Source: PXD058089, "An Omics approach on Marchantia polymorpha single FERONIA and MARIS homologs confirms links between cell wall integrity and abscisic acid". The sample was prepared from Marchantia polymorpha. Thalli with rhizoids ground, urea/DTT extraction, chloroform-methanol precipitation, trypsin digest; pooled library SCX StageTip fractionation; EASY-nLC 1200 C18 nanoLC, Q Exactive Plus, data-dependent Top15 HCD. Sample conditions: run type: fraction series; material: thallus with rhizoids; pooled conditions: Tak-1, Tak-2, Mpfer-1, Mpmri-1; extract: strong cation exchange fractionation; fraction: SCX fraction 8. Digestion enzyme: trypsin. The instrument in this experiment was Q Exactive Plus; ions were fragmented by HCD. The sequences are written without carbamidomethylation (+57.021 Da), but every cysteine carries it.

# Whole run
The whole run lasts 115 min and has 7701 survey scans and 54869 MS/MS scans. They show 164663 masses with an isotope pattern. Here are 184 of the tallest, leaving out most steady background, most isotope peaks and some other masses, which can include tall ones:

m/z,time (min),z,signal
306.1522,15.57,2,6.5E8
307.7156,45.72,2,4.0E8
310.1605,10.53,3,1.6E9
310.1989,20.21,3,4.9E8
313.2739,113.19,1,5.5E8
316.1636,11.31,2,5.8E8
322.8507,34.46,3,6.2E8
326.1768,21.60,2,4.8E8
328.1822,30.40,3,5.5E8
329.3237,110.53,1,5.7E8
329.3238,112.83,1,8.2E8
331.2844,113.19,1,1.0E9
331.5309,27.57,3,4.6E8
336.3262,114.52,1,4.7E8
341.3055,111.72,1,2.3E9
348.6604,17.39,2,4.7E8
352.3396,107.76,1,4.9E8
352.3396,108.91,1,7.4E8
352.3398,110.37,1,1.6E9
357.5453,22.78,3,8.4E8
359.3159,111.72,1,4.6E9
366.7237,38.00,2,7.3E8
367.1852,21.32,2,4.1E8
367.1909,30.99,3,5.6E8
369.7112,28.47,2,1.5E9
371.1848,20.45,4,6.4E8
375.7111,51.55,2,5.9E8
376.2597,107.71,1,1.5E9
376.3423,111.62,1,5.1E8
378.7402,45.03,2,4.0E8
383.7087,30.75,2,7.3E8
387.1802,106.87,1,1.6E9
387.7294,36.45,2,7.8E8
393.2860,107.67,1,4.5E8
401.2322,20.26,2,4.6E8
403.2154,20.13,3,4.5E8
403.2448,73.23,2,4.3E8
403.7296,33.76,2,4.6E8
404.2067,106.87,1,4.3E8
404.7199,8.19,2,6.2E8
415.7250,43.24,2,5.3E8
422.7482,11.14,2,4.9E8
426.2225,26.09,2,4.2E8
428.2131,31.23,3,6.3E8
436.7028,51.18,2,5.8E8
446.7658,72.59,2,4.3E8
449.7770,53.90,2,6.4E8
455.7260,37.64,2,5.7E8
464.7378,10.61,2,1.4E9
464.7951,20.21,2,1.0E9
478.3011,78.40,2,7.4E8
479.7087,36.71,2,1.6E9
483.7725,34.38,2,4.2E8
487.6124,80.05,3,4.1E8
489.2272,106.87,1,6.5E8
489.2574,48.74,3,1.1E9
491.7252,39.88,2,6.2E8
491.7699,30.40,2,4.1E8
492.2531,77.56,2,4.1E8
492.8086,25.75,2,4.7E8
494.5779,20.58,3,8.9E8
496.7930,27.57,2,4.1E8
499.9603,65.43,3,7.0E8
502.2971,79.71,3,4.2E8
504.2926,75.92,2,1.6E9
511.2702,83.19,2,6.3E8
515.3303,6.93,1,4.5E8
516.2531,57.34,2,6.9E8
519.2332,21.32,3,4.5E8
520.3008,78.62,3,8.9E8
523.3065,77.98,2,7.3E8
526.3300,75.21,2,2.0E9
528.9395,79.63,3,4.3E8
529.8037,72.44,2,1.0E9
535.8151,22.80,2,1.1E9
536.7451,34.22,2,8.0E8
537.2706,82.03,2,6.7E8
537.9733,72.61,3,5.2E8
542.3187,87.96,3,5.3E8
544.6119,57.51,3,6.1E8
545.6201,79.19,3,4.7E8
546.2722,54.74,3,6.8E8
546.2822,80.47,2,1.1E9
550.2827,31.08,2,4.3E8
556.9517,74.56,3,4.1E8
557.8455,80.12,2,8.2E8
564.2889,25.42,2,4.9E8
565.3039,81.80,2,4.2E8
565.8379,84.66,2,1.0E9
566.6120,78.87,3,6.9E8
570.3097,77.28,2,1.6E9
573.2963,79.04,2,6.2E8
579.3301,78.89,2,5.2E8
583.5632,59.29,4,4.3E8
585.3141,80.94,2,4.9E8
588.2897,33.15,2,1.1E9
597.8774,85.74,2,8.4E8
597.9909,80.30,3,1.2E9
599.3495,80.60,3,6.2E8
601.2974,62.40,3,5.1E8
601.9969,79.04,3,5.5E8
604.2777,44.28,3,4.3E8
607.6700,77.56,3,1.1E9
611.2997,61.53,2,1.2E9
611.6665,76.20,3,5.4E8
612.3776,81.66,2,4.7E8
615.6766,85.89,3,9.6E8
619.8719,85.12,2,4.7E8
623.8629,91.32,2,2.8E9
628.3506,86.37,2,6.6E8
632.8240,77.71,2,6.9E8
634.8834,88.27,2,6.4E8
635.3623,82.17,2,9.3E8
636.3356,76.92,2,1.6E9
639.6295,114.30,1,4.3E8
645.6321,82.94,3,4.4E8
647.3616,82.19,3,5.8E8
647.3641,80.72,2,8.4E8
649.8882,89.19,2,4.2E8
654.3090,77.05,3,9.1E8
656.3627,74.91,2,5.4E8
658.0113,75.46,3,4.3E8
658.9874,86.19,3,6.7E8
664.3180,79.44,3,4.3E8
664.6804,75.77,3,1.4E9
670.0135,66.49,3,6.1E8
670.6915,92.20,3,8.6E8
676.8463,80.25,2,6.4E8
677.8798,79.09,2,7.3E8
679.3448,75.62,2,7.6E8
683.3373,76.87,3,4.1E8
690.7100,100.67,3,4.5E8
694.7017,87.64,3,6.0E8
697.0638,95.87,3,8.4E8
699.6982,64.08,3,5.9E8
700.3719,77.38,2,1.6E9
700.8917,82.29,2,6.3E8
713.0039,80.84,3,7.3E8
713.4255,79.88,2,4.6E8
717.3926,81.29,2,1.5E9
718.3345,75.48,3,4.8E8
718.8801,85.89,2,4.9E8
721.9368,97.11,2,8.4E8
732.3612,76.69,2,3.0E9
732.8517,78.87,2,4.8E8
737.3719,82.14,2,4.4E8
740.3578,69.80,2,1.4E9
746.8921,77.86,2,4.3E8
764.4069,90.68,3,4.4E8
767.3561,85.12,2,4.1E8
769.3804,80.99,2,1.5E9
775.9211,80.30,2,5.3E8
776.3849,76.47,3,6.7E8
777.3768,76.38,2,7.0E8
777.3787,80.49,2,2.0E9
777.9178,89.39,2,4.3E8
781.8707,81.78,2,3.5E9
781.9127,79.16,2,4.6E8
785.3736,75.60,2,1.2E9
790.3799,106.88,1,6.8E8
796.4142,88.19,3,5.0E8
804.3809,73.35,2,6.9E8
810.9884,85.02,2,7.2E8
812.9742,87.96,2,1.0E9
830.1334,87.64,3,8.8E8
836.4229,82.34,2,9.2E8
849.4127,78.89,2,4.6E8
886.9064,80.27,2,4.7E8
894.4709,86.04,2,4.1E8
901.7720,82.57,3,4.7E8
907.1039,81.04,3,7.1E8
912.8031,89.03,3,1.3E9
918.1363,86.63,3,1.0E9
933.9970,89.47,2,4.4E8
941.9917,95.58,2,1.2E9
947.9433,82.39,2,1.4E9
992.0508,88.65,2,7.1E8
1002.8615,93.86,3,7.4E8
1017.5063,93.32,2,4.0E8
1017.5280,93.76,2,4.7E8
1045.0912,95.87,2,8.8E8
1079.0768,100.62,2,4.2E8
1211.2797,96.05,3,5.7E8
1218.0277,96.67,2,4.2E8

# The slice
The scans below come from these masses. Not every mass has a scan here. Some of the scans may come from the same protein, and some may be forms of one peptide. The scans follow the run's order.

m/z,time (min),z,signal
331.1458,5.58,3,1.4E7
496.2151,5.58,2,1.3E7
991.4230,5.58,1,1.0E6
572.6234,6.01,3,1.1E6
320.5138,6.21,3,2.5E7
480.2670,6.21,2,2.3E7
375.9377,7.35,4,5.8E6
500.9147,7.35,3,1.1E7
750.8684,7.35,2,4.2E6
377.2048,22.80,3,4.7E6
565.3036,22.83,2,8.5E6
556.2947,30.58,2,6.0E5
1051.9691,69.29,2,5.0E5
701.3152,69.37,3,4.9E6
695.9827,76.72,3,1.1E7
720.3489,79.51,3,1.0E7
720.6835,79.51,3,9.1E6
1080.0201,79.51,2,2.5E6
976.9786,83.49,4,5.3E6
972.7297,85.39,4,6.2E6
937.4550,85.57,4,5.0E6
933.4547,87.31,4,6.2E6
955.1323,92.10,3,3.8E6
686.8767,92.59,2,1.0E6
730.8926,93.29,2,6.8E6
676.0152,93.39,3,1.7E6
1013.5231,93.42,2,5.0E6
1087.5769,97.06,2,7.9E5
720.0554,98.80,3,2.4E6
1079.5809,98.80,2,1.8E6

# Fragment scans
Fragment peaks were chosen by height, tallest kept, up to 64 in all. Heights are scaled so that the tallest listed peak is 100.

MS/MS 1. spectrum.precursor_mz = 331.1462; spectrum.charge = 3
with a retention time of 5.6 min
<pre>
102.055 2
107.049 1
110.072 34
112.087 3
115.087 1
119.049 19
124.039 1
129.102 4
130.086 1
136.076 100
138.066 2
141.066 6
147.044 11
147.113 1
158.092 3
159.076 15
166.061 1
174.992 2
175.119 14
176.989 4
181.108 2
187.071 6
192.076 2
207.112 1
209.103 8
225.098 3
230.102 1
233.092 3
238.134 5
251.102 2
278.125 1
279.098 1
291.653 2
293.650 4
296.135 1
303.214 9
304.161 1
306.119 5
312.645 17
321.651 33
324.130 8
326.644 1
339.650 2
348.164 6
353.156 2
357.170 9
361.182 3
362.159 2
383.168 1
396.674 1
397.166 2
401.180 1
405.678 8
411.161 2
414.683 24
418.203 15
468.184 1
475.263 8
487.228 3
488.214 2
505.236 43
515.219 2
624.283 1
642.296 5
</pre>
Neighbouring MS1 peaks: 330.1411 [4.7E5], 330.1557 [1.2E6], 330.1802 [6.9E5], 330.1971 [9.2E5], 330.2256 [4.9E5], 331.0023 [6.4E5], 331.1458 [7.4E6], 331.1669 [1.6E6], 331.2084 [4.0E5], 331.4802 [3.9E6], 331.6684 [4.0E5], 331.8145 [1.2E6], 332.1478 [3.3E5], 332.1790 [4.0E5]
Peak labels: y1 +R 175.119, y2 +E 304.161, y3 +G 361.182, y4 +G 418.203, y5 +S 505.236, y6 +H 642.296, y6++ 321.651, y7++ +A 357.170, y8++ +D 414.683, b2 +YD 279.098, y1-NH3 158.092, y4-NH3 401.180, y5-H2O 487.228, y5-NH3 488.214, y6-H2O 624.283, y6-H2O++ 312.645, y7-H2O++ 348.164, y8-H2O++ 405.678, a2 251.102, internal-DA-CO 159.076, internal-AH-CO 181.108, internal-DA 187.071, internal-AH 209.103, internal-HS 225.098, internal-AHS-H2O 278.125, internal-AHS 296.135, internal-DAH 324.130, internal-AHSG 353.156, internal-DAHS 411.161, imm. E 102.055, imm. H 110.072, imm. R-NH3 112.087, imm. Y 136.076
Peptide candidates:
1. YDAHSGGER	99%
Source protein: AAA+ ATPase domain-containing protein (AXG93_1952s1040, A0A176WL91)

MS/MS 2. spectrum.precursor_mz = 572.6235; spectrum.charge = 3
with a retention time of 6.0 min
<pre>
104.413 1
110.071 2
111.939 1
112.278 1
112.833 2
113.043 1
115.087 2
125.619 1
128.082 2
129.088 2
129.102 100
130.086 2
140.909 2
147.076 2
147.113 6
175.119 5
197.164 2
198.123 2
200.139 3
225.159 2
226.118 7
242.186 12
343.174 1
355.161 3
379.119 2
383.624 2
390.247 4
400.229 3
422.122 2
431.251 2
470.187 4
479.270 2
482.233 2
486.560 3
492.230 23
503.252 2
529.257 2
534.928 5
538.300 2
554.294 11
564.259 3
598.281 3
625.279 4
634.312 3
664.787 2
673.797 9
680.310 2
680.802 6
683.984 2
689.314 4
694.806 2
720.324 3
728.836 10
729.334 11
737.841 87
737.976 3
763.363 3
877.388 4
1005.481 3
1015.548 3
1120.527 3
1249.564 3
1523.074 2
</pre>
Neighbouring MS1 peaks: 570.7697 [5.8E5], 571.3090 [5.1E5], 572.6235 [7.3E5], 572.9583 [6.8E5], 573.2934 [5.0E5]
Peak labels: y1 +K 147.113, y3 +RS 390.247, y5 +ED 634.312, y6 +E 763.363, y7 +N 877.388, y8 +K 1005.481, y8++ 503.252, y9 +D 1120.527, y10 +E 1249.564, y10++ 625.279, y11++ +Q 689.314, y12++ +P 737.841, y12+++ 492.230, y13+++ +K 534.928, b2 +LK 242.186, y1-H2O 129.102, y1-NH3 130.086, y11-H2O++ 680.310, y11-NH3++ 680.802, y12-H2O++ 728.836, y12-NH3++ 729.334, b2-NH3 225.159, internal-PQ-CO 198.123, internal-PQ 226.118, internal-PQE 355.161, internal-PQED 470.187, internal-PQEDK 598.281
Peptide candidates:
1. LKPQEDKNEEDRSK	99%
Source protein: AAA+ ATPase domain-containing protein (AXG93_1952s1040, A0A176WL91)

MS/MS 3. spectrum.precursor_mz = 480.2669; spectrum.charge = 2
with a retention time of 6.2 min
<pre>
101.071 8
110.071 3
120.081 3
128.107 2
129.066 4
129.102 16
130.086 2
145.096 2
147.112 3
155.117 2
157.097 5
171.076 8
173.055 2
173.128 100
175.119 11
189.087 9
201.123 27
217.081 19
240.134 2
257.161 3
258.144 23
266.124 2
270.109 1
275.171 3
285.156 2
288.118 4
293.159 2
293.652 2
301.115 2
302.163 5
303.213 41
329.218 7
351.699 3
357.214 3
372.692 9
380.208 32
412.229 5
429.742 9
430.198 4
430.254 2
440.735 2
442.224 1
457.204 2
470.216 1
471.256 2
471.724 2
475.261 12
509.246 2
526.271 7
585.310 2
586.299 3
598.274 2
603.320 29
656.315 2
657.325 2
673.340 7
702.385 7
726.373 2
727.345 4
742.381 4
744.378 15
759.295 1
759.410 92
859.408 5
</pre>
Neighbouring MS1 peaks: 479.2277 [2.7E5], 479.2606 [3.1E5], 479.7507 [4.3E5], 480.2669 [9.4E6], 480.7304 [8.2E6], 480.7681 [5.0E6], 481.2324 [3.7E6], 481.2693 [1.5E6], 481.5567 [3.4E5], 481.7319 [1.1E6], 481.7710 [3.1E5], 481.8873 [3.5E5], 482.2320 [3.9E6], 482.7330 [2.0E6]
Peak labels: y1 +R 175.119, y2 +K 303.213, y4 +GD 475.261, y5 +Q 603.320, y5++ 302.163, y6 +V 702.385, y6++ 351.699, y7 +G 759.410, y7++ 380.208, y8++ +V 429.742, b2 +TV 201.123, b3 +G 258.144, b4 +V 357.214, b7 +QGD 657.325, y5-H2O 585.310, y5-NH3 586.299, y5-H2O++ 293.159, y5-NH3++ 293.652, y7-NH3 742.381, b3-H2O 240.134, a2 173.128, a4 329.218, precursor-H2O++ 471.256, internal-VG-CO 129.102, internal-VG 157.097, internal-GD 173.055, internal-GVQ 285.156, internal-QGD 301.115, imm. Q 101.071
Peptide candidates:
1. TVGVQGDKR	99%
Source protein: GMP synthase [glutamine-hydrolyzing] (AXG93_1200s1670, A0A176WLP6)
Another precursor seems to contribute: TDAFNHQK, charge 2, m/z 480.73; its peaks: y1 147.112, b2 217.081, y2 275.171, b3 288.118, y3 412.229, y4 526.271, y5 673.340, y6 744.378, y7 859.408

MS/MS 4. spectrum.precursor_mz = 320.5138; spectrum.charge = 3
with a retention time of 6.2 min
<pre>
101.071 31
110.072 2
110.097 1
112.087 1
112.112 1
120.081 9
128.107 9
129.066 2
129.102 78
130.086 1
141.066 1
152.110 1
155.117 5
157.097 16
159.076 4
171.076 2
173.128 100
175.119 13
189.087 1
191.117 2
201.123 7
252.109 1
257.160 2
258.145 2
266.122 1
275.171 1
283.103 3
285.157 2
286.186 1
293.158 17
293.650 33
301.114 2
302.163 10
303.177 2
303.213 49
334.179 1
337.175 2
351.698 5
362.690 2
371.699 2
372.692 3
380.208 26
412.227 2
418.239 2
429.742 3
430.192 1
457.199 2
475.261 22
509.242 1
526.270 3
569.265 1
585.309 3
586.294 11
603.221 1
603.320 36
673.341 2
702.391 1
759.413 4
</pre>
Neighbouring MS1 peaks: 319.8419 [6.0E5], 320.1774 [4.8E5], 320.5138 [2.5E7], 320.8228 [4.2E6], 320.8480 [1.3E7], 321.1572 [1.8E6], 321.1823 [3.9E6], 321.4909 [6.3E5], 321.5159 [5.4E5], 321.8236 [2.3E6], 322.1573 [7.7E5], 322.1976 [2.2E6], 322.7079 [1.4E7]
Same neutral mass as scan 3, at another charge and at about the same time. Recurring here: scan 3's y4, y5, y5++, y6, y6++, y7, y7++ and y8++.
Peak labels: y1 +R 175.119, y2 +K 303.213, y2++ 152.110, y3 +D 418.239, y4 +G 475.261, y5 +Q 603.320, y5++ 302.163, y6 +V 702.391, y6++ 351.698, y7 +G 759.413, y7++ 380.208, y8++ +V 429.742, b2 +TV 201.123, b3 +G 258.145, y2-NH3 286.186, y5-H2O 585.309, y5-NH3 586.294, y5-H2O++ 293.158, y5-NH3++ 293.650, y7-NH3++ 371.699, a2 173.128, internal-VG-CO 129.102, internal-VG 157.097, internal-GVQ 285.157, internal-QGD 301.114, imm. Q 101.071, imm. R-NH3 112.087
Peptide candidates:
1. TVGVQGDKR	99%
Source protein: GMP synthase [glutamine-hydrolyzing] (AXG93_1200s1670, A0A176WLP6)

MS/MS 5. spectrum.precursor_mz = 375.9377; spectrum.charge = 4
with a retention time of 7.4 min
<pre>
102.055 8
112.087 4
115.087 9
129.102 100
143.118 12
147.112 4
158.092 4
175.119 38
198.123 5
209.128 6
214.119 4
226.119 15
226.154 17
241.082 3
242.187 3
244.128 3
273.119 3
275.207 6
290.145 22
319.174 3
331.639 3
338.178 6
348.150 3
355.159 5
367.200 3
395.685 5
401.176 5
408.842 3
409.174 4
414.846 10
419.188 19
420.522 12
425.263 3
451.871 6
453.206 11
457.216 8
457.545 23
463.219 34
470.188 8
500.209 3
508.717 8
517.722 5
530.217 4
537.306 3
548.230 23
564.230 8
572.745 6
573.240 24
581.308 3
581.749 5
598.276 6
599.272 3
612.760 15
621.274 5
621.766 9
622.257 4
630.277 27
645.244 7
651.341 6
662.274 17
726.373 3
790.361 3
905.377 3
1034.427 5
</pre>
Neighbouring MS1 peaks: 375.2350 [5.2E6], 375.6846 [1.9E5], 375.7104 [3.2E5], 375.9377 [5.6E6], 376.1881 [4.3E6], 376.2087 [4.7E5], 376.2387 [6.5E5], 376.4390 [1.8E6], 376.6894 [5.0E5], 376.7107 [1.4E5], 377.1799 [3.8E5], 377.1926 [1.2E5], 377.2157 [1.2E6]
Compared with scan 2, the neutral mass is about 215.13 Da lighter. Shared peaks include scan 2's b2. Shifted by that mass: that scan's y3 to 175.119 (y1 here), y5 to 419.188 (y3 here), y6 to 548.230 (y4 here), y7 to 662.274 (y5 here), y8 to 790.361 (y6 here).
Peak labels: y1 +R 175.119, y2 +D 290.145, y3 +E 419.188, y4 +E 548.230, y5 +N 662.274, y5++ 331.639, y6 +K 790.361, y6++ 395.685, y7++ +D 453.206, y8 +E 1034.427, y8++ 517.722, y9++ +Q 581.749, y10++ +P 630.277, y10+++ 420.522, y11+++ +K 463.219, b2 +LK 242.187, y1-NH3 158.092, y2-NH3 273.119, y3-H2O 401.176, y4-H2O 530.217, y5-NH3 645.244, y8-H2O++ 508.717, y9-H2O++ 572.745, y9-NH3++ 573.240, y10-H2O++ 621.274, y10-NH3++ 621.766, internal-PQ-CO 198.123, internal-PQ 226.119, internal-KP 226.154, internal-DK 244.128, internal-PQE 355.159, internal-PQED 470.188, imm. E 102.055, imm. R-NH3 112.087
Peptide candidates:
1. LKPQEDKNEEDR	99%
Source protein: AAA+ ATPase domain-containing protein (AXG93_1952s1040, A0A176WL91)

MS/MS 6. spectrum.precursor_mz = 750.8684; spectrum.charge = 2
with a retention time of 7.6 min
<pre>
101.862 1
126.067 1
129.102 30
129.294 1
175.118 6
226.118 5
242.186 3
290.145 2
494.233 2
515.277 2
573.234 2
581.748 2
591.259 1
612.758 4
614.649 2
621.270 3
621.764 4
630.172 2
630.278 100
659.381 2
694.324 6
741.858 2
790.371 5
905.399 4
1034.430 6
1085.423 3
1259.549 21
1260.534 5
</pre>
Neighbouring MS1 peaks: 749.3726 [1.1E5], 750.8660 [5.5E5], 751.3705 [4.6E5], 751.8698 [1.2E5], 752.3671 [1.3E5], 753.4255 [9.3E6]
The same neutral mass as scan 5, at another charge and at about the same time. The peaks in common include scan 5's b2, y1, y2, y6, y8, y9++ and y10++.
Peak labels: y1 +R 175.118, y2 +D 290.145, y6 790.371, y7 +D 905.399, y8 +E 1034.430, y9++ +Q 581.748, y10 +P 1259.549, y10++ 630.278, y11++ +K 694.324, b2 +LK 242.186, y9-NH3++ 573.234, y10-H2O++ 621.270, y10-NH3++ 621.764, precursor-H2O++ 741.858, internal-PQ 226.118
Peptide candidates:
1. LKPQEDKNEEDR	99%
Source protein: AAA+ ATPase domain-containing protein (AXG93_1952s1040, A0A176WL91)

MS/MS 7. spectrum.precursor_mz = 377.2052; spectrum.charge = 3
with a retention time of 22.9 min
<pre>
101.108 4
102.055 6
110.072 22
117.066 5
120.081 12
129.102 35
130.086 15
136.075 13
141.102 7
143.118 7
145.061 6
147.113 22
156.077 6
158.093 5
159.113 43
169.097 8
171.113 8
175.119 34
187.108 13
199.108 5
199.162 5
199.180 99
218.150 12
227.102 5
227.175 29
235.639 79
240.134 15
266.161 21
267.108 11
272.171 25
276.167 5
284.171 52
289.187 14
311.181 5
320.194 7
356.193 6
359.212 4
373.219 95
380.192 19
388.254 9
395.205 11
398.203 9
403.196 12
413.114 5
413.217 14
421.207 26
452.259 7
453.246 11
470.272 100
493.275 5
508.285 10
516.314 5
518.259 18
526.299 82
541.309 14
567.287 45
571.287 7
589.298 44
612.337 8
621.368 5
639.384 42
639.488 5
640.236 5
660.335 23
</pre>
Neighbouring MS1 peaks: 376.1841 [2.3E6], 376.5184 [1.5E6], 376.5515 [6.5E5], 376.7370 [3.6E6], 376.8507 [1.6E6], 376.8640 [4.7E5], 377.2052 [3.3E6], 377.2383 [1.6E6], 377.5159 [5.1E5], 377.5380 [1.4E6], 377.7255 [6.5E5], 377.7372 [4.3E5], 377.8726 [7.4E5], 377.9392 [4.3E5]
Peak labels: y1 +R 175.119, y2 +T 276.167, y3 +P 373.219, y4 +P 470.272, y4++ 235.639, y5 +A 541.309, b3 +KYE 421.207, b4 +P 518.259, b5 +A 589.298, b6 +A 660.335, y1-NH3 158.093, y3-NH3 356.193, y4-H2O 452.259, y4-NH3 453.246, b3-H2O 403.196, b5-H2O 571.287, a1 101.108, internal-PAA 240.134, imm. E 102.055, imm. Y 136.075
Peptide candidates:
1. KYEPAAPPTR	99%
Source protein: AAA+ ATPase domain-containing protein (AXG93_1952s1040, A0A176WL91)

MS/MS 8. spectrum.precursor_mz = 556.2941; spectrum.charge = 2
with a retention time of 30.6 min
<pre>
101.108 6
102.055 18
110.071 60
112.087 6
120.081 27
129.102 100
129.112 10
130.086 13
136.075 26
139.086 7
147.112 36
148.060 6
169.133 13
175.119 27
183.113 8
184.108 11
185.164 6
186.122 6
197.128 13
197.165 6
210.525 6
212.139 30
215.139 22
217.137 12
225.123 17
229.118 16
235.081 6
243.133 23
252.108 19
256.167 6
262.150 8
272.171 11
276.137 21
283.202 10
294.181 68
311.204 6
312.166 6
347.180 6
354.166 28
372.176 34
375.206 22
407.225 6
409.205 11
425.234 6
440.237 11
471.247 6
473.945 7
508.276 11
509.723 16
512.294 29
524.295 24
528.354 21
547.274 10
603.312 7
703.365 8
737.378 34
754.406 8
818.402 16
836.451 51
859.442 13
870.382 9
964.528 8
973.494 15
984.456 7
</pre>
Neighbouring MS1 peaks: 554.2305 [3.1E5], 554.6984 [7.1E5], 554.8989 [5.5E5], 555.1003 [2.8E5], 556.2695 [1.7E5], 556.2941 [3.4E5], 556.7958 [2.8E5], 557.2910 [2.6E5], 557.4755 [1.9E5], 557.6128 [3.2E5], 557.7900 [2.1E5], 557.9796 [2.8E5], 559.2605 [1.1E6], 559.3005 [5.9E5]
Peak labels: y1 +K 147.112, y2 +F 294.181, y3 +D 409.205, y4 +V 508.276, y6 +TQ 737.378, y7 +V 836.451, y8 +K 964.528, b2 +M(ox)K 276.137, b3 +V 375.206, b7 818.402, y1-H2O 129.102, y1-NH3 130.086, b2-CH4SO 212.139, b7-CH4SO 754.406, precursor-CH4SO++ 524.295, imm. K 101.108, imm. F 120.081
Peptide candidates:
1. M(ox)KVTQVDFK	99%
Source protein: AAA+ ATPase domain-containing protein (AXG93_1952s1040, A0A176WL91)

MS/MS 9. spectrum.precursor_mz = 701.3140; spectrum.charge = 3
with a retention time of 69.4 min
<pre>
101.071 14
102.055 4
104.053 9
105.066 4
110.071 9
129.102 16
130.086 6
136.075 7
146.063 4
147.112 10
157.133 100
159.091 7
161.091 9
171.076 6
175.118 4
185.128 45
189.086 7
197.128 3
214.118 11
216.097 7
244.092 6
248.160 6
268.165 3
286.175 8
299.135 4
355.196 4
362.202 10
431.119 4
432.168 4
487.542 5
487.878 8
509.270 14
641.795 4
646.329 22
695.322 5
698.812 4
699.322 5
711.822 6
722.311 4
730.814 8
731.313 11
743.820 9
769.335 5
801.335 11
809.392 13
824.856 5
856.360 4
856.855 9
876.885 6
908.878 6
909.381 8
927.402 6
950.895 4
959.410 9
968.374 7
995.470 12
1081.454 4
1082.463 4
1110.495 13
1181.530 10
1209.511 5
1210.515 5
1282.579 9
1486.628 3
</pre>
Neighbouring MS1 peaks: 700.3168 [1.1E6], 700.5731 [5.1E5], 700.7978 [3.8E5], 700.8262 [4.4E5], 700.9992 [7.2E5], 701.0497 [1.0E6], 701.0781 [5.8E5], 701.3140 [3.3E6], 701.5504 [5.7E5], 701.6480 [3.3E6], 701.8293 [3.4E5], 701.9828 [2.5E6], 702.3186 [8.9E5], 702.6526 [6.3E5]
Peak labels: y1 +K 147.112, y2 +T 248.160, y3 +N 362.202, y4 +F 509.270, y5 +H 646.329, y6 +Y 809.392, y7 +W 995.470, y8 +D 1110.495, y9 +A 1181.530, y10 +T 1282.579, y10++ 641.795, y12 +GM(ox) 1486.628, y12++ 743.820, y13++ +D 801.335, y15++ +SQ 908.878, y16++ +T 959.410, b2 +AI 185.128, b3 +T 286.175, y1-H2O 129.102, y1-NH3 130.086, y12-CH4SO++ 711.822, y13-CH4SO++ 769.335, y14-H2O++ 856.360, y14-NH3++ 856.855, y15-CH4SO++ 876.885, y16-CH4SO++ 927.402, y16-NH3++ 950.895, b3-H2O 268.165, b4-H2O 355.196, a2 157.133, internal-TS-CO 161.091, internal-TS-H2O 171.076, internal-TS 189.086, internal-SQ 216.097, internal-QD 244.092, internal-TSQD 432.168, imm. Q 101.071, imm. M 104.053, imm. H 110.071, imm. Y 136.075, imm. W 159.091, y15++ isotope 909.381
Peptide candidates:
1. AITSQDGM(ox)TADWYHFNTK	99%
Source protein: GMP synthase [glutamine-hydrolyzing] (AXG93_1200s1670, A0A176WLP6)

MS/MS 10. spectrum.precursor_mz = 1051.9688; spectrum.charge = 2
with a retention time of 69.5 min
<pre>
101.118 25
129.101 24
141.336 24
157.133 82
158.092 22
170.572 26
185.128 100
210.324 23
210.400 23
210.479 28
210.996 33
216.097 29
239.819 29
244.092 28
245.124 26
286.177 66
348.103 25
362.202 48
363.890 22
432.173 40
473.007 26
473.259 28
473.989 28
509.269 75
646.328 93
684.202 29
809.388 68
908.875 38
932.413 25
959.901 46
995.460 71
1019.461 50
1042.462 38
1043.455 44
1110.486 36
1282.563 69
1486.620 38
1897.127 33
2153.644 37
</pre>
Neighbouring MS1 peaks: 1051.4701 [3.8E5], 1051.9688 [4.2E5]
Peak labels: y3 +NTK 362.202, y4 +F 509.269, y5 +H 646.328, y6 +Y 809.388, y7 +W 995.460, y8 +D 1110.486, y10 +TA 1282.563, y12 +GM(ox) 1486.620, y15++ +SQD 908.875, b2 +AI 185.128, b3 +T 286.177, y1-H2O 129.101, b11-CH4SO 1043.455, a2 157.133, precursor-CH4SO++ 1019.461, precursor-H2O++ 1042.462, internal-SQ 216.097, internal-QD 244.092, internal-TSQD 432.173
Peptide candidates:
1. AITSQDGM(ox)TADWYHFNTK selected as M+1	99%
Source protein: GMP synthase [glutamine-hydrolyzing] (AXG93_1200s1670, A0A176WLP6)

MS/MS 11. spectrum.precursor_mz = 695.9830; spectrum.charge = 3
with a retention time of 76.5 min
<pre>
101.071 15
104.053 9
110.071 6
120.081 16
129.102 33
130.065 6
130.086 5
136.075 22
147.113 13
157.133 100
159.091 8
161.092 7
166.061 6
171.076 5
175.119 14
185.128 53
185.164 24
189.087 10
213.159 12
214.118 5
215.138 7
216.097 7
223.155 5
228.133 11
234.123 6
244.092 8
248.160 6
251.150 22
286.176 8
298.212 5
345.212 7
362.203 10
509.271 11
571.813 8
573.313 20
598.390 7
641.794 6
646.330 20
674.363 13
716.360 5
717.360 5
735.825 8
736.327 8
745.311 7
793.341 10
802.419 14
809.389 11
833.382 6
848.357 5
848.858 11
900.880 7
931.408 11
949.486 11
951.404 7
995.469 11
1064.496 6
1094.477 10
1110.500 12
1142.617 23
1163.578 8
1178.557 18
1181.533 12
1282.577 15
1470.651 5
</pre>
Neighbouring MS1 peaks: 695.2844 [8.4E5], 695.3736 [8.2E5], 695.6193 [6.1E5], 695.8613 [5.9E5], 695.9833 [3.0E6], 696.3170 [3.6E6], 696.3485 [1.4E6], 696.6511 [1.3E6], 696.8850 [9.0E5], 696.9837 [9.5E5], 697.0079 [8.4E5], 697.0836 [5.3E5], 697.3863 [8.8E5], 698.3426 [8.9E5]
Relative to scan 9, the neutral mass is about 15.99 Da lighter. Recurring here: scan 9's y4, y5, y6, y7, y8, y9, y10 and y10++. Shifted by that mass, divided by the ion's charge: scan 9's y12 to 1470.651, y12++ to 735.825, y13++ to 793.341, y15++ to 900.880, y16++ to 951.404.
Peak labels: y1 +K 147.113, y2 +T 248.160, y3 +N 362.203, y4 +F 509.271, y5 +H 646.330, y6 +Y 809.389, y7 +W 995.469, y8 +D 1110.500, y9 +A 1181.533, y10 +T 1282.577, y10++ 641.794, y12 +GM 1470.651, y12++ 735.825, y13++ +D 793.341, y15++ +SQ 900.880, y16++ +T 951.404, b2 +AI 185.128, b3 +T 286.176, y1-H2O 129.102, y1-NH3 130.086, y14-H2O++ 848.357, y14-NH3++ 848.858, a2 157.133, internal-TS-CO 161.092, internal-TS-H2O 171.076, internal-TS 189.087, internal-IT 215.138, internal-SQ 216.097, internal-QD 244.092, imm. Q 101.071, imm. M 104.053, imm. H 110.071, imm. F 120.081, imm. Y 136.075, imm. W 159.091, y12++ isotope 736.327
Peptide candidates:
1. AITSQDGMTADWYHFNTK	99%
Source protein: GMP synthase [glutamine-hydrolyzing] (AXG93_1200s1670, A0A176WLP6)

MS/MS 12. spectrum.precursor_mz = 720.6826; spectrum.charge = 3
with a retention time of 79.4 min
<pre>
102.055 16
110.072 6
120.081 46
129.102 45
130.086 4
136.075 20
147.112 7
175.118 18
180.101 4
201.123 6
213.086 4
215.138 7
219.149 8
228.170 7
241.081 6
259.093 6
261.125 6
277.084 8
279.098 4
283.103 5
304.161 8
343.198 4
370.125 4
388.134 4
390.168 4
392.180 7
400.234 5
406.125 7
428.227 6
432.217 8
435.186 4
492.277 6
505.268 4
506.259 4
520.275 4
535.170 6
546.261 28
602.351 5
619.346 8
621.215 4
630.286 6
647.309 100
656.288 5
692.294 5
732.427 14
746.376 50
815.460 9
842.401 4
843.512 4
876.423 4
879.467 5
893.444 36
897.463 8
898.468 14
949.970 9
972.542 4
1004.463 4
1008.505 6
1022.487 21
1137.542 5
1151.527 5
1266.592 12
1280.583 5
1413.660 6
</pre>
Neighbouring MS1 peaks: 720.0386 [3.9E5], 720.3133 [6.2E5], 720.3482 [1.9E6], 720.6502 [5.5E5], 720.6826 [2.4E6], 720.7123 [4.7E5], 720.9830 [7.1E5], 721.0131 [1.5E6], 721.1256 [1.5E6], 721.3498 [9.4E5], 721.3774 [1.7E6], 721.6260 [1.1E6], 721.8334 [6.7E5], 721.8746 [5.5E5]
Peak labels: y1 +R 175.118, y2 +E 304.161, y3 +Q 432.217, y4 +N 546.261, y5 +T 647.309, y6 +V 746.376, y7 +F 893.444, y8 +E 1022.487, y9 +E 1151.527, y10 +E 1280.583, b2 +VK 228.170, b3 +D 343.198, b4 +Y 506.259, b5 +L 619.346, b6 +L 732.427, b7 +M(ox) 879.467, b8 +E 1008.505, b9 +E 1137.542, b10 +E 1266.592, b11 +F 1413.660, y5-NH3 630.286, y7-NH3 876.423, b7-CH4SO 815.460, internal-VT 201.123, internal-EE-H2O 241.081, internal-EE 259.093, internal-LM(ox) 261.125, internal-M(ox)E 277.084, internal-DY 279.098, internal-EEE-H2O 370.125, internal-EEE 388.134, internal-LM(ox)E 390.168, internal-DYL 392.180, internal-M(ox)EE 406.125, internal-DYLL 505.268, internal-KDYL 520.275, internal-M(ox)EEE 535.170, imm. E 102.055, imm. F 120.081, imm. Y 136.075
Peptide candidates:
1. VKDYLLM(ox)EEEFVTNQER selected as M+1	98%
Source protein: AAA+ ATPase domain-containing protein (AXG93_1952s1040, A0A176WL91)

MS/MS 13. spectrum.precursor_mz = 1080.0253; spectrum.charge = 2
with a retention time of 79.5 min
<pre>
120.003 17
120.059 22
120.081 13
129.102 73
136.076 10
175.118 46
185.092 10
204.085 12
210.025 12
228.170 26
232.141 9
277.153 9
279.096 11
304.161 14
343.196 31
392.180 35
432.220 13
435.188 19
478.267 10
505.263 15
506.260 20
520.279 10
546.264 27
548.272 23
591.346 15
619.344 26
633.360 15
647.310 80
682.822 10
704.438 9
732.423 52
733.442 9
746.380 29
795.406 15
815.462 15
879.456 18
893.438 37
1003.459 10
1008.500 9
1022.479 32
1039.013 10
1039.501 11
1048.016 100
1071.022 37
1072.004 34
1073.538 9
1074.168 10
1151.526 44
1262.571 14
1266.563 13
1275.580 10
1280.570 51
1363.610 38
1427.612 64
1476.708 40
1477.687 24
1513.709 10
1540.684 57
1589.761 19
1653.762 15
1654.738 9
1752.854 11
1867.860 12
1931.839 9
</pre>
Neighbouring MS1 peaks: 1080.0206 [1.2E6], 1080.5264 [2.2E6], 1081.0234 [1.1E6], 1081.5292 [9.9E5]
Peak labels: y1 +R 175.118, y2 +E 304.161, y3 +Q 432.220, y4 +N 546.264, y5 +T 647.310, y6 +V 746.380, y7 +F 893.438, y8 +E 1022.479, y9 +E 1151.526, y10 +E 1280.570, y11 +M(ox) 1427.612, y12 +L 1540.684, y13 +L 1653.762, y15 +DY 1931.839, b2 +VK 228.170, b3 +D 343.196, b4 +Y 506.260, b5 +L 619.344, b6 +L 732.423, b7 +M(ox) 879.456, b8 +E 1008.500, y10-H2O 1262.571, y11-CH4SO 1363.610, y15-CH4SO 1867.860, b7-CH4SO 815.462, a4 478.267, a5 591.346, precursor-CH4SO++ 1048.016, precursor-H2O++ 1071.022, internal-YL 277.153, internal-DY 279.096, internal-DYL 392.180, internal-DYLL 505.263, imm. F 120.081, imm. Y 136.076
Peptide candidates:
1. VKDYLLM(ox)EEEFVTNQER	98%
Source protein: AAA+ ATPase domain-containing protein (AXG93_1952s1040, A0A176WL91)

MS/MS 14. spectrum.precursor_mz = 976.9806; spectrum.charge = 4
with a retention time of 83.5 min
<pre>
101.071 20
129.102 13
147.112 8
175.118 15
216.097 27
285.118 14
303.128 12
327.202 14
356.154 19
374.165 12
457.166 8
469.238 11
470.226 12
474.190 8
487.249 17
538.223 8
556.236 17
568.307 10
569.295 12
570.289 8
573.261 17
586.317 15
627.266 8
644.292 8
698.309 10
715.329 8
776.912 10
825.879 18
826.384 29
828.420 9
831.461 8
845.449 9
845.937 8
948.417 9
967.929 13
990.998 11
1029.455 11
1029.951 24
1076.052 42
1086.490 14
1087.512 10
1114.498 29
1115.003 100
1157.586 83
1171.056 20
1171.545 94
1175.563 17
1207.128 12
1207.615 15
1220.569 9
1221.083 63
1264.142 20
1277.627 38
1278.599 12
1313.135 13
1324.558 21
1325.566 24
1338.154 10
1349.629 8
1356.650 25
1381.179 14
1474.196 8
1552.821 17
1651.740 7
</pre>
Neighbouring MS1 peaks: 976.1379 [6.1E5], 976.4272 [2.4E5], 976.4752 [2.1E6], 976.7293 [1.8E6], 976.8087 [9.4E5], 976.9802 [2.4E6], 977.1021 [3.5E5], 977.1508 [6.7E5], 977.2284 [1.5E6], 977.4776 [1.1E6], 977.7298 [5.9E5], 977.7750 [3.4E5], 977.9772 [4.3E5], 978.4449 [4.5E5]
Peak labels: y1 +K 147.112, y14 1552.821, y14++ 776.912, y15++ +H 845.449, y17++ +QY 990.998, y19++ +GL 1076.052, y20++ +Y 1157.586, y21++ +V 1207.128, y22++ +N 1264.142, y24++ +SM(ox) 1381.179, b3 +SSQ 303.128, b5 +GN 474.190, b6 +V 573.261, b7 +A 644.292, b8 +A 715.329, b9 +I 828.420, y1-H2O 129.102, b3-H2O 285.118, b5-NH3 457.166, b6-NH3 556.236, b7-NH3 627.266, b8-NH3 698.309, imm. Q 101.071
Peptide candidates:
1. SSQGNVAAIENASM(ox)NVYGLQYHPEVTHSELGLETLK selected as M+2	85%
Source protein: GMP synthase [glutamine-hydrolyzing] (AXG93_1200s1670, A0A176WLP6)

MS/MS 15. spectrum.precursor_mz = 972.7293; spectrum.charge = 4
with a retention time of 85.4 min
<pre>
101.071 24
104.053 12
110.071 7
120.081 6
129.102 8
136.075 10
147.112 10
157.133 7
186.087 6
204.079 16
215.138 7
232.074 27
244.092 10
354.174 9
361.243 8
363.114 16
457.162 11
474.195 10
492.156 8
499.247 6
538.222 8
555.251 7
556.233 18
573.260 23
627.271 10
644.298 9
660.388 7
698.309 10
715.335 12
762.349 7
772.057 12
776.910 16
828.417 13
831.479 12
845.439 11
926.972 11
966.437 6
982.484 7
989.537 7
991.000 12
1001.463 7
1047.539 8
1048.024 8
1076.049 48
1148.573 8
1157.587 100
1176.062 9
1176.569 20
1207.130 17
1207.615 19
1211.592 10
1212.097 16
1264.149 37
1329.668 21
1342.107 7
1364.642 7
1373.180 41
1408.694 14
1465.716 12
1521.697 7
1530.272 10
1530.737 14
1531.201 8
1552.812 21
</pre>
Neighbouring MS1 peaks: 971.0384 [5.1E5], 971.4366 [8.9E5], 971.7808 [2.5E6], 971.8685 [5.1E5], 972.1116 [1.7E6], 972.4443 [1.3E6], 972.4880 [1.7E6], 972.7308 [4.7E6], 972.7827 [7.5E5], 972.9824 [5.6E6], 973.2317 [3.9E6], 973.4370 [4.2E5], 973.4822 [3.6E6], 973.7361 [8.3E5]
Peak labels: y1 +K 147.112, y3 +TL 361.243, y6 +GLE 660.388, y9 +SEL 989.537, y14 1552.812, y14++ 776.910, y15++ +H 845.439, y16++ +Y 926.972, y17++ +Q 991.000, y18++ +L 1047.539, y19++ +G 1076.049, y20++ +Y 1157.587, y20+++ 772.057, y21++ +V 1207.130, y22++ +N 1264.149, y23++ +M 1329.668, y24++ +S 1373.180, y25++ +A 1408.694, y26++ +N 1465.716, y32+++ 1176.569, b5 474.195, b6 +V 573.260, b7 +A 644.298, b8 +A 715.335, b9 +I 828.417, y1-H2O 129.102, y17-NH3++ 982.484, y20-H2O++ 1148.573, b5-NH3 457.162, b6-H2O 555.251, b6-NH3 556.233, b7-NH3 627.271, b8-NH3 698.309, internal-QG 186.087, internal-TL 215.138, internal-EN 244.092, imm. Q 101.071, imm. M 104.053, imm. H 110.071, imm. Y 136.075
Peptide candidates:
1. SSQGNVAAIENASMNVYGLQYHPEVTHSELGLETLK selected as M+1	98%
Source protein: GMP synthase [glutamine-hydrolyzing] (AXG93_1200s1670, A0A176WLP6)

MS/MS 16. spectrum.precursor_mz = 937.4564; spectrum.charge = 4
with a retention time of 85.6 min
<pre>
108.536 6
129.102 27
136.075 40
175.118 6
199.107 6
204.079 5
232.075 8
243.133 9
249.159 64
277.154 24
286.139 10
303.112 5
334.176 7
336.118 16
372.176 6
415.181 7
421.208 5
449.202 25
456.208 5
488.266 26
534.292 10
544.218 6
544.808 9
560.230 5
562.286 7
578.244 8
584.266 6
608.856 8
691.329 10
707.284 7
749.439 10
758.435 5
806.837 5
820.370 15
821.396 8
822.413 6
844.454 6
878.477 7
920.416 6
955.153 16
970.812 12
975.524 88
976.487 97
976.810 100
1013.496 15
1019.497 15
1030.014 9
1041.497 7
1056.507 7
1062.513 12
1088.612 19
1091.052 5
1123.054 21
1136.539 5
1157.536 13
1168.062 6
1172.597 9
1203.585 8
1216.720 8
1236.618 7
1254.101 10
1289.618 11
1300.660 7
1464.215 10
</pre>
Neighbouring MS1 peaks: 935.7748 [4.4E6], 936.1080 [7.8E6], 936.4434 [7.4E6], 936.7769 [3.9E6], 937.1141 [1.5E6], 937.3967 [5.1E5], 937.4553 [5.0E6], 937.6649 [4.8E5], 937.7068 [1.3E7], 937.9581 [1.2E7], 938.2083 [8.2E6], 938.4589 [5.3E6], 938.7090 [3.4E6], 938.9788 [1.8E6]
Peak labels: y1 +R 175.118, y7 749.439, y8 +E 878.477, y9 +P 975.524, y9++ 488.266, y10 +L 1088.612, y10++ 544.808, y11 +K 1216.720, y11++ 608.856, y14++ +EAV 758.435, y16++ +GD 844.454, y19++ +M(ox)SH 1030.014, y20++ +W 1123.054, y21++ +V 1172.597, y22++ +Q 1236.618, y23++ +Q 1300.660, y26++ +PTE 1464.215, y26+++ 976.487, y27+++ +E 1019.497, y28+++ +E 1062.513, b2 +LY 277.154, b3 +G 334.176, b4 +D 449.202, b5 +L 562.286, b6 +E 691.329, b7 +E 820.370, y20-CH4SO++ 1091.052, a2 249.159, a4 421.208, a5 534.292, internal-PT 199.107, internal-LE 243.133, internal-GDL 286.139, internal-YGD 336.118, internal-LEE 372.176, internal-GDLE 415.181, internal-PTEQ 456.208, internal-PTEQQ 584.266, imm. Y 136.075
Peptide candidates:
1. LYGDLEEPTEQQVWM(ox)SHGDEAVKLPEGFTVVAR	99%
Source protein: GMP synthase [glutamine-hydrolyzing] (AXG93_1200s1670, A0A176WLP6)

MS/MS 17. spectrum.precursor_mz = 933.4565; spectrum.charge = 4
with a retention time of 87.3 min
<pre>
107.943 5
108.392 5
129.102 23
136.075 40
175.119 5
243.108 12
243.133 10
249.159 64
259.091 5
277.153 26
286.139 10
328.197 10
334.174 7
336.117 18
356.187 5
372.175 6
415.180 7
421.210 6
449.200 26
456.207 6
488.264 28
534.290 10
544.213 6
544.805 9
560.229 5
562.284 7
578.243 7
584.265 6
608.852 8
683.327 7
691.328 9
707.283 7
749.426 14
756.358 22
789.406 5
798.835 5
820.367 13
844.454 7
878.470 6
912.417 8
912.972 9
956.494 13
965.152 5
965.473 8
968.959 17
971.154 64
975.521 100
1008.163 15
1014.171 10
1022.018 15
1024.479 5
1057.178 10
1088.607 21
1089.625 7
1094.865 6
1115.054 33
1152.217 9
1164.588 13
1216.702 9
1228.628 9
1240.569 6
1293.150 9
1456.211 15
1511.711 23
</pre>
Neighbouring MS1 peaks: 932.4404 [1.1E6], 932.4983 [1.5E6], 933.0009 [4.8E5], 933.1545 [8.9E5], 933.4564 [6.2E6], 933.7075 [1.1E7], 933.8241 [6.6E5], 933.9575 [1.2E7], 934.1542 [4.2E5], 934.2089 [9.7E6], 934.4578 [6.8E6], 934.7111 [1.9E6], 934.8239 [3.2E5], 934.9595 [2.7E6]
Against scan 16, the neutral mass is about 16.00 Da lighter. The peaks in common include that scan's y8, y9, y9++, y10, y10++, y11, y11++ and y16++. Shifted by that mass, divided by the ion's charge: scan 16's y19++ to 1022.018, y20++ to 1115.054, y21++ to 1164.588, y22++ to 1228.628, y26++ to 1456.211.
Peak labels: y1 +R 175.119, y7 749.426, y8 +E 878.470, y9 +P 975.521, y9++ 488.264, y10 +L 1088.607, y10++ 544.805, y11 +K 1216.702, y11++ 608.852, y16++ 844.454, y17++ +H 912.972, y18++ +S 956.494, y19++ +M 1022.018, y20++ +W 1115.054, y21++ +V 1164.588, y22++ +Q 1228.628, y26++ 1456.211, y26+++ 971.154, y27+++ +E 1014.171, y28+++ +E 1057.178, y29+++ +L 1094.865, y31+++ +GD 1152.217, b2 +LY 277.153, b3 +G 334.174, b4 +D 449.200, b5 +L 562.284, b6 +E 691.328, b7 +E 820.367, y3-NH3 328.197, a2 249.159, a5 534.290, internal-LE 243.133, internal-EE 259.091, internal-GDL 286.139, internal-YGD 336.117, internal-LEE 372.175, internal-GDLE 415.180, internal-PTEQ 456.207, internal-PTEQQ 584.265, imm. Y 136.075
Peptide candidates:
1. LYGDLEEPTEQQVWMSHGDEAVKLPEGFTVVAR	99%
Source protein: GMP synthase [glutamine-hydrolyzing] (AXG93_1200s1670, A0A176WLP6)

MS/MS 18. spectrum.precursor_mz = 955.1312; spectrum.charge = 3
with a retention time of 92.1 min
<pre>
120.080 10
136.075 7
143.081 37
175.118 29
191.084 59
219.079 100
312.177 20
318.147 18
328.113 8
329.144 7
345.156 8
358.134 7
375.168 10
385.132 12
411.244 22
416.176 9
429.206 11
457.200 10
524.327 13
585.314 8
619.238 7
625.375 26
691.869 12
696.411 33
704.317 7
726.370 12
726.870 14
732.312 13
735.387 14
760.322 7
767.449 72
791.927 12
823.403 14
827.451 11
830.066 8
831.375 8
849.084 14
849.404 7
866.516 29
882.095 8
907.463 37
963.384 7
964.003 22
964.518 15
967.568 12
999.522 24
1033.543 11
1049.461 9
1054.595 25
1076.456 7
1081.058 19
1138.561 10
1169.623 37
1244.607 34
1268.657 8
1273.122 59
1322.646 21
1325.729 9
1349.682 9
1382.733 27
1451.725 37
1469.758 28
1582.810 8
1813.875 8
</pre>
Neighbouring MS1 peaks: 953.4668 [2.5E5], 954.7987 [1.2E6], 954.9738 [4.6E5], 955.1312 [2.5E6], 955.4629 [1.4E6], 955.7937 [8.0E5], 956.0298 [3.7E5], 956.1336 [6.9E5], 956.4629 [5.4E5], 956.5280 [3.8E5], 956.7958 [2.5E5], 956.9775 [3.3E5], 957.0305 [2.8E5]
Peak labels: y1 +R 175.118, y2 +H 312.177, y3 +V 411.244, y4 +I 524.327, y5 +T 625.375, y6 +A 696.411, y7 +A 767.449, y8 +V 866.516, y9 +T 967.568, y10 +S 1054.595, y11 +D 1169.623, y11++ 585.314, y14 +GGV 1382.733, y14++ 691.869, y15 +S 1469.758, y15++ 735.387, y16++ +L 791.927, y17++ +A 827.451, y18++ +C 907.463, y19++ +I 964.003, y20++ +A 999.522, y21++ +Y 1081.058, y22++ +D 1138.561, y24++ +PD 1244.607, y25++ +G 1273.122, y25+++ 849.084, y26++ +V 1322.646, b2 +SM 219.079, b3 +V 318.147, b4 +G 375.168, b10 1049.461, y15-NH3++ 726.870, a2 191.084, internal-AA 143.081, internal-PDD 328.113, internal-GGVD 329.144, internal-AIC 345.156, internal-GPDD 385.132, imm. Y 136.075
Peptide candidates:
1. SMVGPDDYAICALSGGVDSTVAATIVHR selected as M+1	99%
Source protein: GMP synthase [glutamine-hydrolyzing] (AXG93_1200s1670, A0A176WLP6)

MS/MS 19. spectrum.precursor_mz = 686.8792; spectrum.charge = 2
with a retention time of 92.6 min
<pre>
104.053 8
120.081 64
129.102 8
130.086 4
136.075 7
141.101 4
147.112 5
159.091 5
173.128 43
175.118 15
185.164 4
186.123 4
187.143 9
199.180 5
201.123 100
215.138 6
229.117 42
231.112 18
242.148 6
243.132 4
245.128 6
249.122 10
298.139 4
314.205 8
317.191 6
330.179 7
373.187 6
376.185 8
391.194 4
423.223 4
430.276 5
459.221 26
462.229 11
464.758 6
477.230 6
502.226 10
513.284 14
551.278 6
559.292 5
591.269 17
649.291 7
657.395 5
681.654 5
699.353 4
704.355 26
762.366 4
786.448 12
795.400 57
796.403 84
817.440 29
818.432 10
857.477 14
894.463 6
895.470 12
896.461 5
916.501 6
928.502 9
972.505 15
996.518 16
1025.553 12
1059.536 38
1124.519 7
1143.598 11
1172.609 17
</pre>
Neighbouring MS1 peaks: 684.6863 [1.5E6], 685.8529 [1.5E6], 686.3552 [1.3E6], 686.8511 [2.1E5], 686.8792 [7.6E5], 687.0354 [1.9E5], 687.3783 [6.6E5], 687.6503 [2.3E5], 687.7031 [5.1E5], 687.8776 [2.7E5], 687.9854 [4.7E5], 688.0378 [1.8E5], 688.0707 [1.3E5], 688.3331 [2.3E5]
Peak labels: y1 +R 175.118, y3 +AA 317.191, y4 +L 430.276, y6 +NL 657.395, y7 +E 786.448, y8 +A 857.477, y9 +D 972.505, y10 +S 1059.536, y11 +L 1172.609, b2 +SI 201.123, b3 +L 314.205, a2 173.128
Peptide candidates:
1. SILSDAENLLAAR	90%
Source protein: BIG2 domain-containing protein (AXG93_1130s1490, A0A176VJE1)

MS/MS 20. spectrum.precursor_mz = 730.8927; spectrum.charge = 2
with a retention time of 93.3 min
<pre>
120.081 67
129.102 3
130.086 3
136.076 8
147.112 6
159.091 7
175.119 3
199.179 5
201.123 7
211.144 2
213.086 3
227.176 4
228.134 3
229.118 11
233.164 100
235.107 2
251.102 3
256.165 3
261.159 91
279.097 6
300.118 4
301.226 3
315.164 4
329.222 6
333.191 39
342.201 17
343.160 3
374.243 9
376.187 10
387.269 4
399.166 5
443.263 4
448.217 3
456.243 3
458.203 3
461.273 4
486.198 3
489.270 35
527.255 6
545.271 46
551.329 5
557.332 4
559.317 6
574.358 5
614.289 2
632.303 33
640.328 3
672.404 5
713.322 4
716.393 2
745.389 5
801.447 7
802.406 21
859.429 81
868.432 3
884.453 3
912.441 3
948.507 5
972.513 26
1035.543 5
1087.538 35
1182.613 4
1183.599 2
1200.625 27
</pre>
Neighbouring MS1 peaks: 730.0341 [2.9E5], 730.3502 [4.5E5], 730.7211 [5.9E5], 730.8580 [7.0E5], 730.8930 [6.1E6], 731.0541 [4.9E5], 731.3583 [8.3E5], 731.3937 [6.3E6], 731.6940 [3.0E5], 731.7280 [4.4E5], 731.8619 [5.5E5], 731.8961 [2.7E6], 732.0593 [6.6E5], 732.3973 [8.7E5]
Peak labels: y1 +K 147.112, y2 +W 333.191, y3 +D 448.217, y4 +P 545.271, y5 +S 632.303, y6 +I 745.389, y7 +G 802.406, y8 +G 859.429, y9 +I 972.513, y10 +D 1087.538, y11 +L 1200.625, b2 +FL 261.159, b3 +L 374.243, b4 +D 489.270, b7 +IGG 716.393, y1-H2O 129.102, y1-NH3 130.086, y4-H2O 527.255, y5-H2O 614.289, y11-H2O 1182.613, y11-NH3 1183.599, a2 233.164, a4 461.273, internal-LL-CO 199.179, internal-IS 201.123, internal-PD 213.086, internal-LL 227.176, internal-IGG 228.134, internal-LD 229.118, internal-SPD 300.118, internal-GGIS 315.164, internal-LLD 342.201, internal-DIGG 343.160, internal-PDW 399.166, internal-SPDW 486.198, imm. F 120.081, imm. W 159.091
Peptide candidates:
1. FLLDIGGISPDWK	99%
Source protein: GMP synthase [glutamine-hydrolyzing] (AXG93_1200s1670, A0A176WLP6)
Another precursor seems to contribute: YDFSFEIGDLVR, charge 2, m/z 730.86; its peaks: y1 175.119, b2 279.097, y3 387.269, y5 559.317, y6 672.404, y7 801.447, y8 948.507, y9 1035.543

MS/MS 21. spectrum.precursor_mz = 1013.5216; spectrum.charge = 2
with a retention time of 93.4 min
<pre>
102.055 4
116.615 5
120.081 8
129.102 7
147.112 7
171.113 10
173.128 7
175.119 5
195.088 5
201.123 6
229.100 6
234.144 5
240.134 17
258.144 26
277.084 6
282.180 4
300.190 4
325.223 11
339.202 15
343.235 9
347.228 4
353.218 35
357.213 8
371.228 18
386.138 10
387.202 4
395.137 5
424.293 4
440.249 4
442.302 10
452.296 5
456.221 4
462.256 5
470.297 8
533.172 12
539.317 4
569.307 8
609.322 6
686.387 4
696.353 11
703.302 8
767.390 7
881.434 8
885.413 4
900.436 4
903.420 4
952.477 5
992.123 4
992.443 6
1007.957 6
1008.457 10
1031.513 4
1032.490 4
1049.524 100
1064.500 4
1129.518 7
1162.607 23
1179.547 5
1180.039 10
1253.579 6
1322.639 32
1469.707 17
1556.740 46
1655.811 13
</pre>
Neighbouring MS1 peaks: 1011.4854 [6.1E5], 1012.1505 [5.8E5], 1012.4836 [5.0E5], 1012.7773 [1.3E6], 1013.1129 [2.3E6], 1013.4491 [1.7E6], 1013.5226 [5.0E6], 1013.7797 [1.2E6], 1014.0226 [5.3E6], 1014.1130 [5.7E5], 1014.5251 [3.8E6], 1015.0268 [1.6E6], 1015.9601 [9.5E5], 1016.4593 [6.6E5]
Peak labels: y1 +K 147.112, y3 +SI 347.228, y4 +D 462.256, y5 +F 609.322, y6 +S 696.353, y7 +A 767.390, y8 +N 881.434, y9 +A 952.477, y10 +P 1049.524, y11 +L 1162.607, y12 +C 1322.639, y13 +F 1469.707, y14 +S 1556.740, y15 +V 1655.811, b2 +GL 171.113, b3 +S 258.144, b4 +I 371.228, b5 +V 470.297, y1-H2O 129.102, y10-H2O 1031.513, y10-NH3 1032.490, b3-H2O 240.134, b4-H2O 353.218, b6-H2O 539.317, b7-H2O 686.387, a4 343.235, a5 442.302, internal-LS-CO 173.128, internal-LS 201.123, internal-LPA 282.180, internal-SIV 300.190, internal-SFC 395.137, imm. F 120.081
Peptide candidates:
1. GLSIVSFCLPANASFDSIK	99%
Source protein: GMP synthase [glutamine-hydrolyzing] (AXG93_1200s1670, A0A176WLP6)

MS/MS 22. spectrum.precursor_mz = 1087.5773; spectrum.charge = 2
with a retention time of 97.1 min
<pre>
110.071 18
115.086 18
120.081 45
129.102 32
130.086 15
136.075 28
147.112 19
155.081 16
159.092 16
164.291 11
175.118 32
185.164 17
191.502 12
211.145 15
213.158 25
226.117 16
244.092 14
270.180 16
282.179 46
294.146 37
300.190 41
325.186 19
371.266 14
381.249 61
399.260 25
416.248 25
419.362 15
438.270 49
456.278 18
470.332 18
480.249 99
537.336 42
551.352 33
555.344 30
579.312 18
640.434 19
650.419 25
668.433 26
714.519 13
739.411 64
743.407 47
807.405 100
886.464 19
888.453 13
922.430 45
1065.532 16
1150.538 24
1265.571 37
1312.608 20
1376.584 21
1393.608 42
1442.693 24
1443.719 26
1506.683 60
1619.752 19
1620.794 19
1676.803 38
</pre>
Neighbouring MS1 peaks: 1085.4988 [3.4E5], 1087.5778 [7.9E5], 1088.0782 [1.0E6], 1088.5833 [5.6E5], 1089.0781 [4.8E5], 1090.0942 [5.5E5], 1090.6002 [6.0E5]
Peak labels: y1 +K 147.112, y2 +M(ox) 294.146, y4 +SV 480.249, y5 +V 579.312, y7 +PM 807.405, y8 +D 922.430, y10 +EV 1150.538, y11 +D 1265.571, y12 +Q 1393.608, y15 +GIL 1676.803, y16++ +V 888.453, b2 +VL 213.158, b3 +S 300.190, b4 +V 399.260, b6 +VG 555.344, b7 +I 668.433, y1-H2O 129.102, y1-NH3 130.086, y4-CH4SO 416.248, y7-CH4SO 743.407, y12-NH3 1376.584, b3-H2O 282.179, b4-H2O 381.249, b6-H2O 537.336, b7-H2O 650.419, a2 185.164, a4 371.266, a7 640.434, internal-QD 244.092, internal-VGI 270.180
Peptide candidates:
1. VLSVVGILQDEVDPMVSVM(ox)K	99%
Source protein: AAA+ ATPase domain-containing protein (AXG93_1952s1040, A0A176WL91)

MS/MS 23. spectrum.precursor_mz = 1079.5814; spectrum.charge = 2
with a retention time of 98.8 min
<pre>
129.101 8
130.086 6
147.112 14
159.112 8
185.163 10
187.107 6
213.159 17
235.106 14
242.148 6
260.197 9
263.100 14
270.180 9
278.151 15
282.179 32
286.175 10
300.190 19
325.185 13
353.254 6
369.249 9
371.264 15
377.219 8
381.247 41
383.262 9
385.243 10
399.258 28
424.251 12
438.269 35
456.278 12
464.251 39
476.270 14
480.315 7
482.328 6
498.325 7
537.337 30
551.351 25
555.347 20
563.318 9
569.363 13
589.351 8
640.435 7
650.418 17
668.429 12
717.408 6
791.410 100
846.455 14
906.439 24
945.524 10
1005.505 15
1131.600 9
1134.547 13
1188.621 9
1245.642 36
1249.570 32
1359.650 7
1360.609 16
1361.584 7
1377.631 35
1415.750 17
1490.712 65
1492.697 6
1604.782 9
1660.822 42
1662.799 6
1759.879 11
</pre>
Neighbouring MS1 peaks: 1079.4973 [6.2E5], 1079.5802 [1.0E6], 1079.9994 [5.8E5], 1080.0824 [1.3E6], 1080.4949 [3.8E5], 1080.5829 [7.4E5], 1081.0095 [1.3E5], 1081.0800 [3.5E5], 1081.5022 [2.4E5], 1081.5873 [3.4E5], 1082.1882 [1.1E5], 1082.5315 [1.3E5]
Relative to scan 22, this peptide measures about 15.99 Da lighter. Shared peaks include scan 22's b2, b3, b4, b6, b7 and y1. Moved by the same mass: scan 22's y2 to 278.151, y4 to 464.251, y5 to 563.318, y7 to 791.410, y8 to 906.439.
Peak labels: y1 +K 147.112, y2 +M 278.151, y3 +V 377.219, y4 +S 464.251, y5 +V 563.318, y7 +PM 791.410, y8 +D 906.439, y9 +V 1005.505, y10 +E 1134.547, y11 +D 1249.570, y12 +Q 1377.631, y13 +L 1490.712, y15 +GI 1660.822, y16 +V 1759.879, b2 +VL 213.159, b3 +S 300.190, b4 +V 399.258, b5 +V 498.325, b6 +G 555.347, b7 +I 668.429, y1-H2O 129.101, y1-NH3 130.086, y12-NH3 1360.609, b3-H2O 282.179, b4-H2O 381.247, b5-H2O 480.315, b6-H2O 537.337, b7-H2O 650.418, a2 185.163, a4 371.264, a7 640.435, internal-SV-CO 159.112, internal-SV 187.107, internal-LQ 242.148, internal-VGI 270.180, internal-SVV 286.175, internal-VVGI 369.249, internal-VGIL 383.262
Peptide candidates:
1. VLSVVGILQDEVDPMVSVMK	99%
Source protein: AAA+ ATPase domain-containing protein (AXG93_1952s1040, A0A176WL91)

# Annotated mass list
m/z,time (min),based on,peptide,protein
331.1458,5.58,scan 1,YDAHSGGER,AAA+ ATPase domain-containing protein (A0A176WL91)
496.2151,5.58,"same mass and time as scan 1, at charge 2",YDAHSGGER,AAA+ ATPase domain-containing protein (A0A176WL91)
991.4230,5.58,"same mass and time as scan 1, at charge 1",YDAHSGGER,AAA+ ATPase domain-containing protein (A0A176WL91)
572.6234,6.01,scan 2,LKPQEDKNEEDRSK,AAA+ ATPase domain-containing protein (A0A176WL91)
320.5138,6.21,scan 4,TVGVQGDKR,GMP synthase [glutamine-hydrolyzing] (A0A176WLP6)
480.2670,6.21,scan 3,TVGVQGDKR,GMP synthase [glutamine-hydrolyzing] (A0A176WLP6)
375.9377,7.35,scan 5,LKPQEDKNEEDR,AAA+ ATPase domain-containing protein (A0A176WL91)
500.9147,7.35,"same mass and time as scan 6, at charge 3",LKPQEDKNEEDR,AAA+ ATPase domain-containing protein (A0A176WL91)
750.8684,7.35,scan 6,LKPQEDKNEEDR,AAA+ ATPase domain-containing protein (A0A176WL91)
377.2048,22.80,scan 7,KYEPAAPPTR,AAA+ ATPase domain-containing protein (A0A176WL91)
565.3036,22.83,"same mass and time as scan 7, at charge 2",KYEPAAPPTR,AAA+ ATPase domain-containing protein (A0A176WL91)
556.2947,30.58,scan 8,M(ox)KVTQVDFK,AAA+ ATPase domain-containing protein (A0A176WL91)
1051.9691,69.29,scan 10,AITSQDGM(ox)TADWYHFNTK selected as M+1,GMP synthase [glutamine-hydrolyzing] (A0A176WLP6)
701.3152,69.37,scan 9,AITSQDGM(ox)TADWYHFNTK,GMP synthase [glutamine-hydrolyzing] (A0A176WLP6)
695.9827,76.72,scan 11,AITSQDGMTADWYHFNTK,GMP synthase [glutamine-hydrolyzing] (A0A176WLP6)
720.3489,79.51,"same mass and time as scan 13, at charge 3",VKDYLLM(ox)EEEFVTNQER,AAA+ ATPase domain-containing protein (A0A176WL91)
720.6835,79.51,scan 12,VKDYLLM(ox)EEEFVTNQER selected as M+1,AAA+ ATPase domain-containing protein (A0A176WL91)
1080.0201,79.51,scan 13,VKDYLLM(ox)EEEFVTNQER,AAA+ ATPase domain-containing protein (A0A176WL91)
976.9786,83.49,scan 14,SSQGNVAAIENASM(ox)NVYGLQYHPEVTHSELGLETLK selected as M+2,GMP synthase [glutamine-hydrolyzing] (A0A176WLP6)
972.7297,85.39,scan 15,SSQGNVAAIENASMNVYGLQYHPEVTHSELGLETLK selected as M+1,GMP synthase [glutamine-hydrolyzing] (A0A176WLP6)
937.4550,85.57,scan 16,LYGDLEEPTEQQVWM(ox)SHGDEAVKLPEGFTVVAR,GMP synthase [glutamine-hydrolyzing] (A0A176WLP6)
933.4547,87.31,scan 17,LYGDLEEPTEQQVWMSHGDEAVKLPEGFTVVAR,GMP synthase [glutamine-hydrolyzing] (A0A176WLP6)
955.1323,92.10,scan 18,SMVGPDDYAICALSGGVDSTVAATIVHR selected as M+1,GMP synthase [glutamine-hydrolyzing] (A0A176WLP6)
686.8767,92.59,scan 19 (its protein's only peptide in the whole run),SILSDAENLLAAR,BIG2 domain-containing protein (A0A176VJE1) (rests on one peptide)
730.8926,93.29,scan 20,FLLDIGGISPDWK,GMP synthase [glutamine-hydrolyzing] (A0A176WLP6)
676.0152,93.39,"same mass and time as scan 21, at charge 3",GLSIVSFCLPANASFDSIK,GMP synthase [glutamine-hydrolyzing] (A0A176WLP6)
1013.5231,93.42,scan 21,GLSIVSFCLPANASFDSIK,GMP synthase [glutamine-hydrolyzing] (A0A176WLP6)
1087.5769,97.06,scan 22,VLSVVGILQDEVDPMVSVM(ox)K,AAA+ ATPase domain-containing protein (A0A176WL91)
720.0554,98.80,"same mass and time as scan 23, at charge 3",VLSVVGILQDEVDPMVSVMK,AAA+ ATPase domain-containing protein (A0A176WL91)
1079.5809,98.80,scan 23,VLSVVGILQDEVDPMVSVMK,AAA+ ATPase domain-containing protein (A0A176WL91)

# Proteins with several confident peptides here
- Scans 1, 2, 5, 6, 7, 8, 12, 13, 22 and 23: 7 peptides of AAA+ ATPase domain-containing protein (AXG93_1952s1040, A0A176WL91). These scans cover residues 27-36, 72-102, 160-179, 299-307 and 416-424 of its 444 residues.
- Scans 3, 4, 9, 10, 11, 14, 15, 16, 17, 18, 20 and 21: 7 peptides of GMP synthase [glutamine-hydrolyzing] (AXG93_1200s1670, A0A176WLP6). These scans cover residues 35-53, 132-200, 202-214, 228-255, 471-479 and 489-506 of its 540 residues.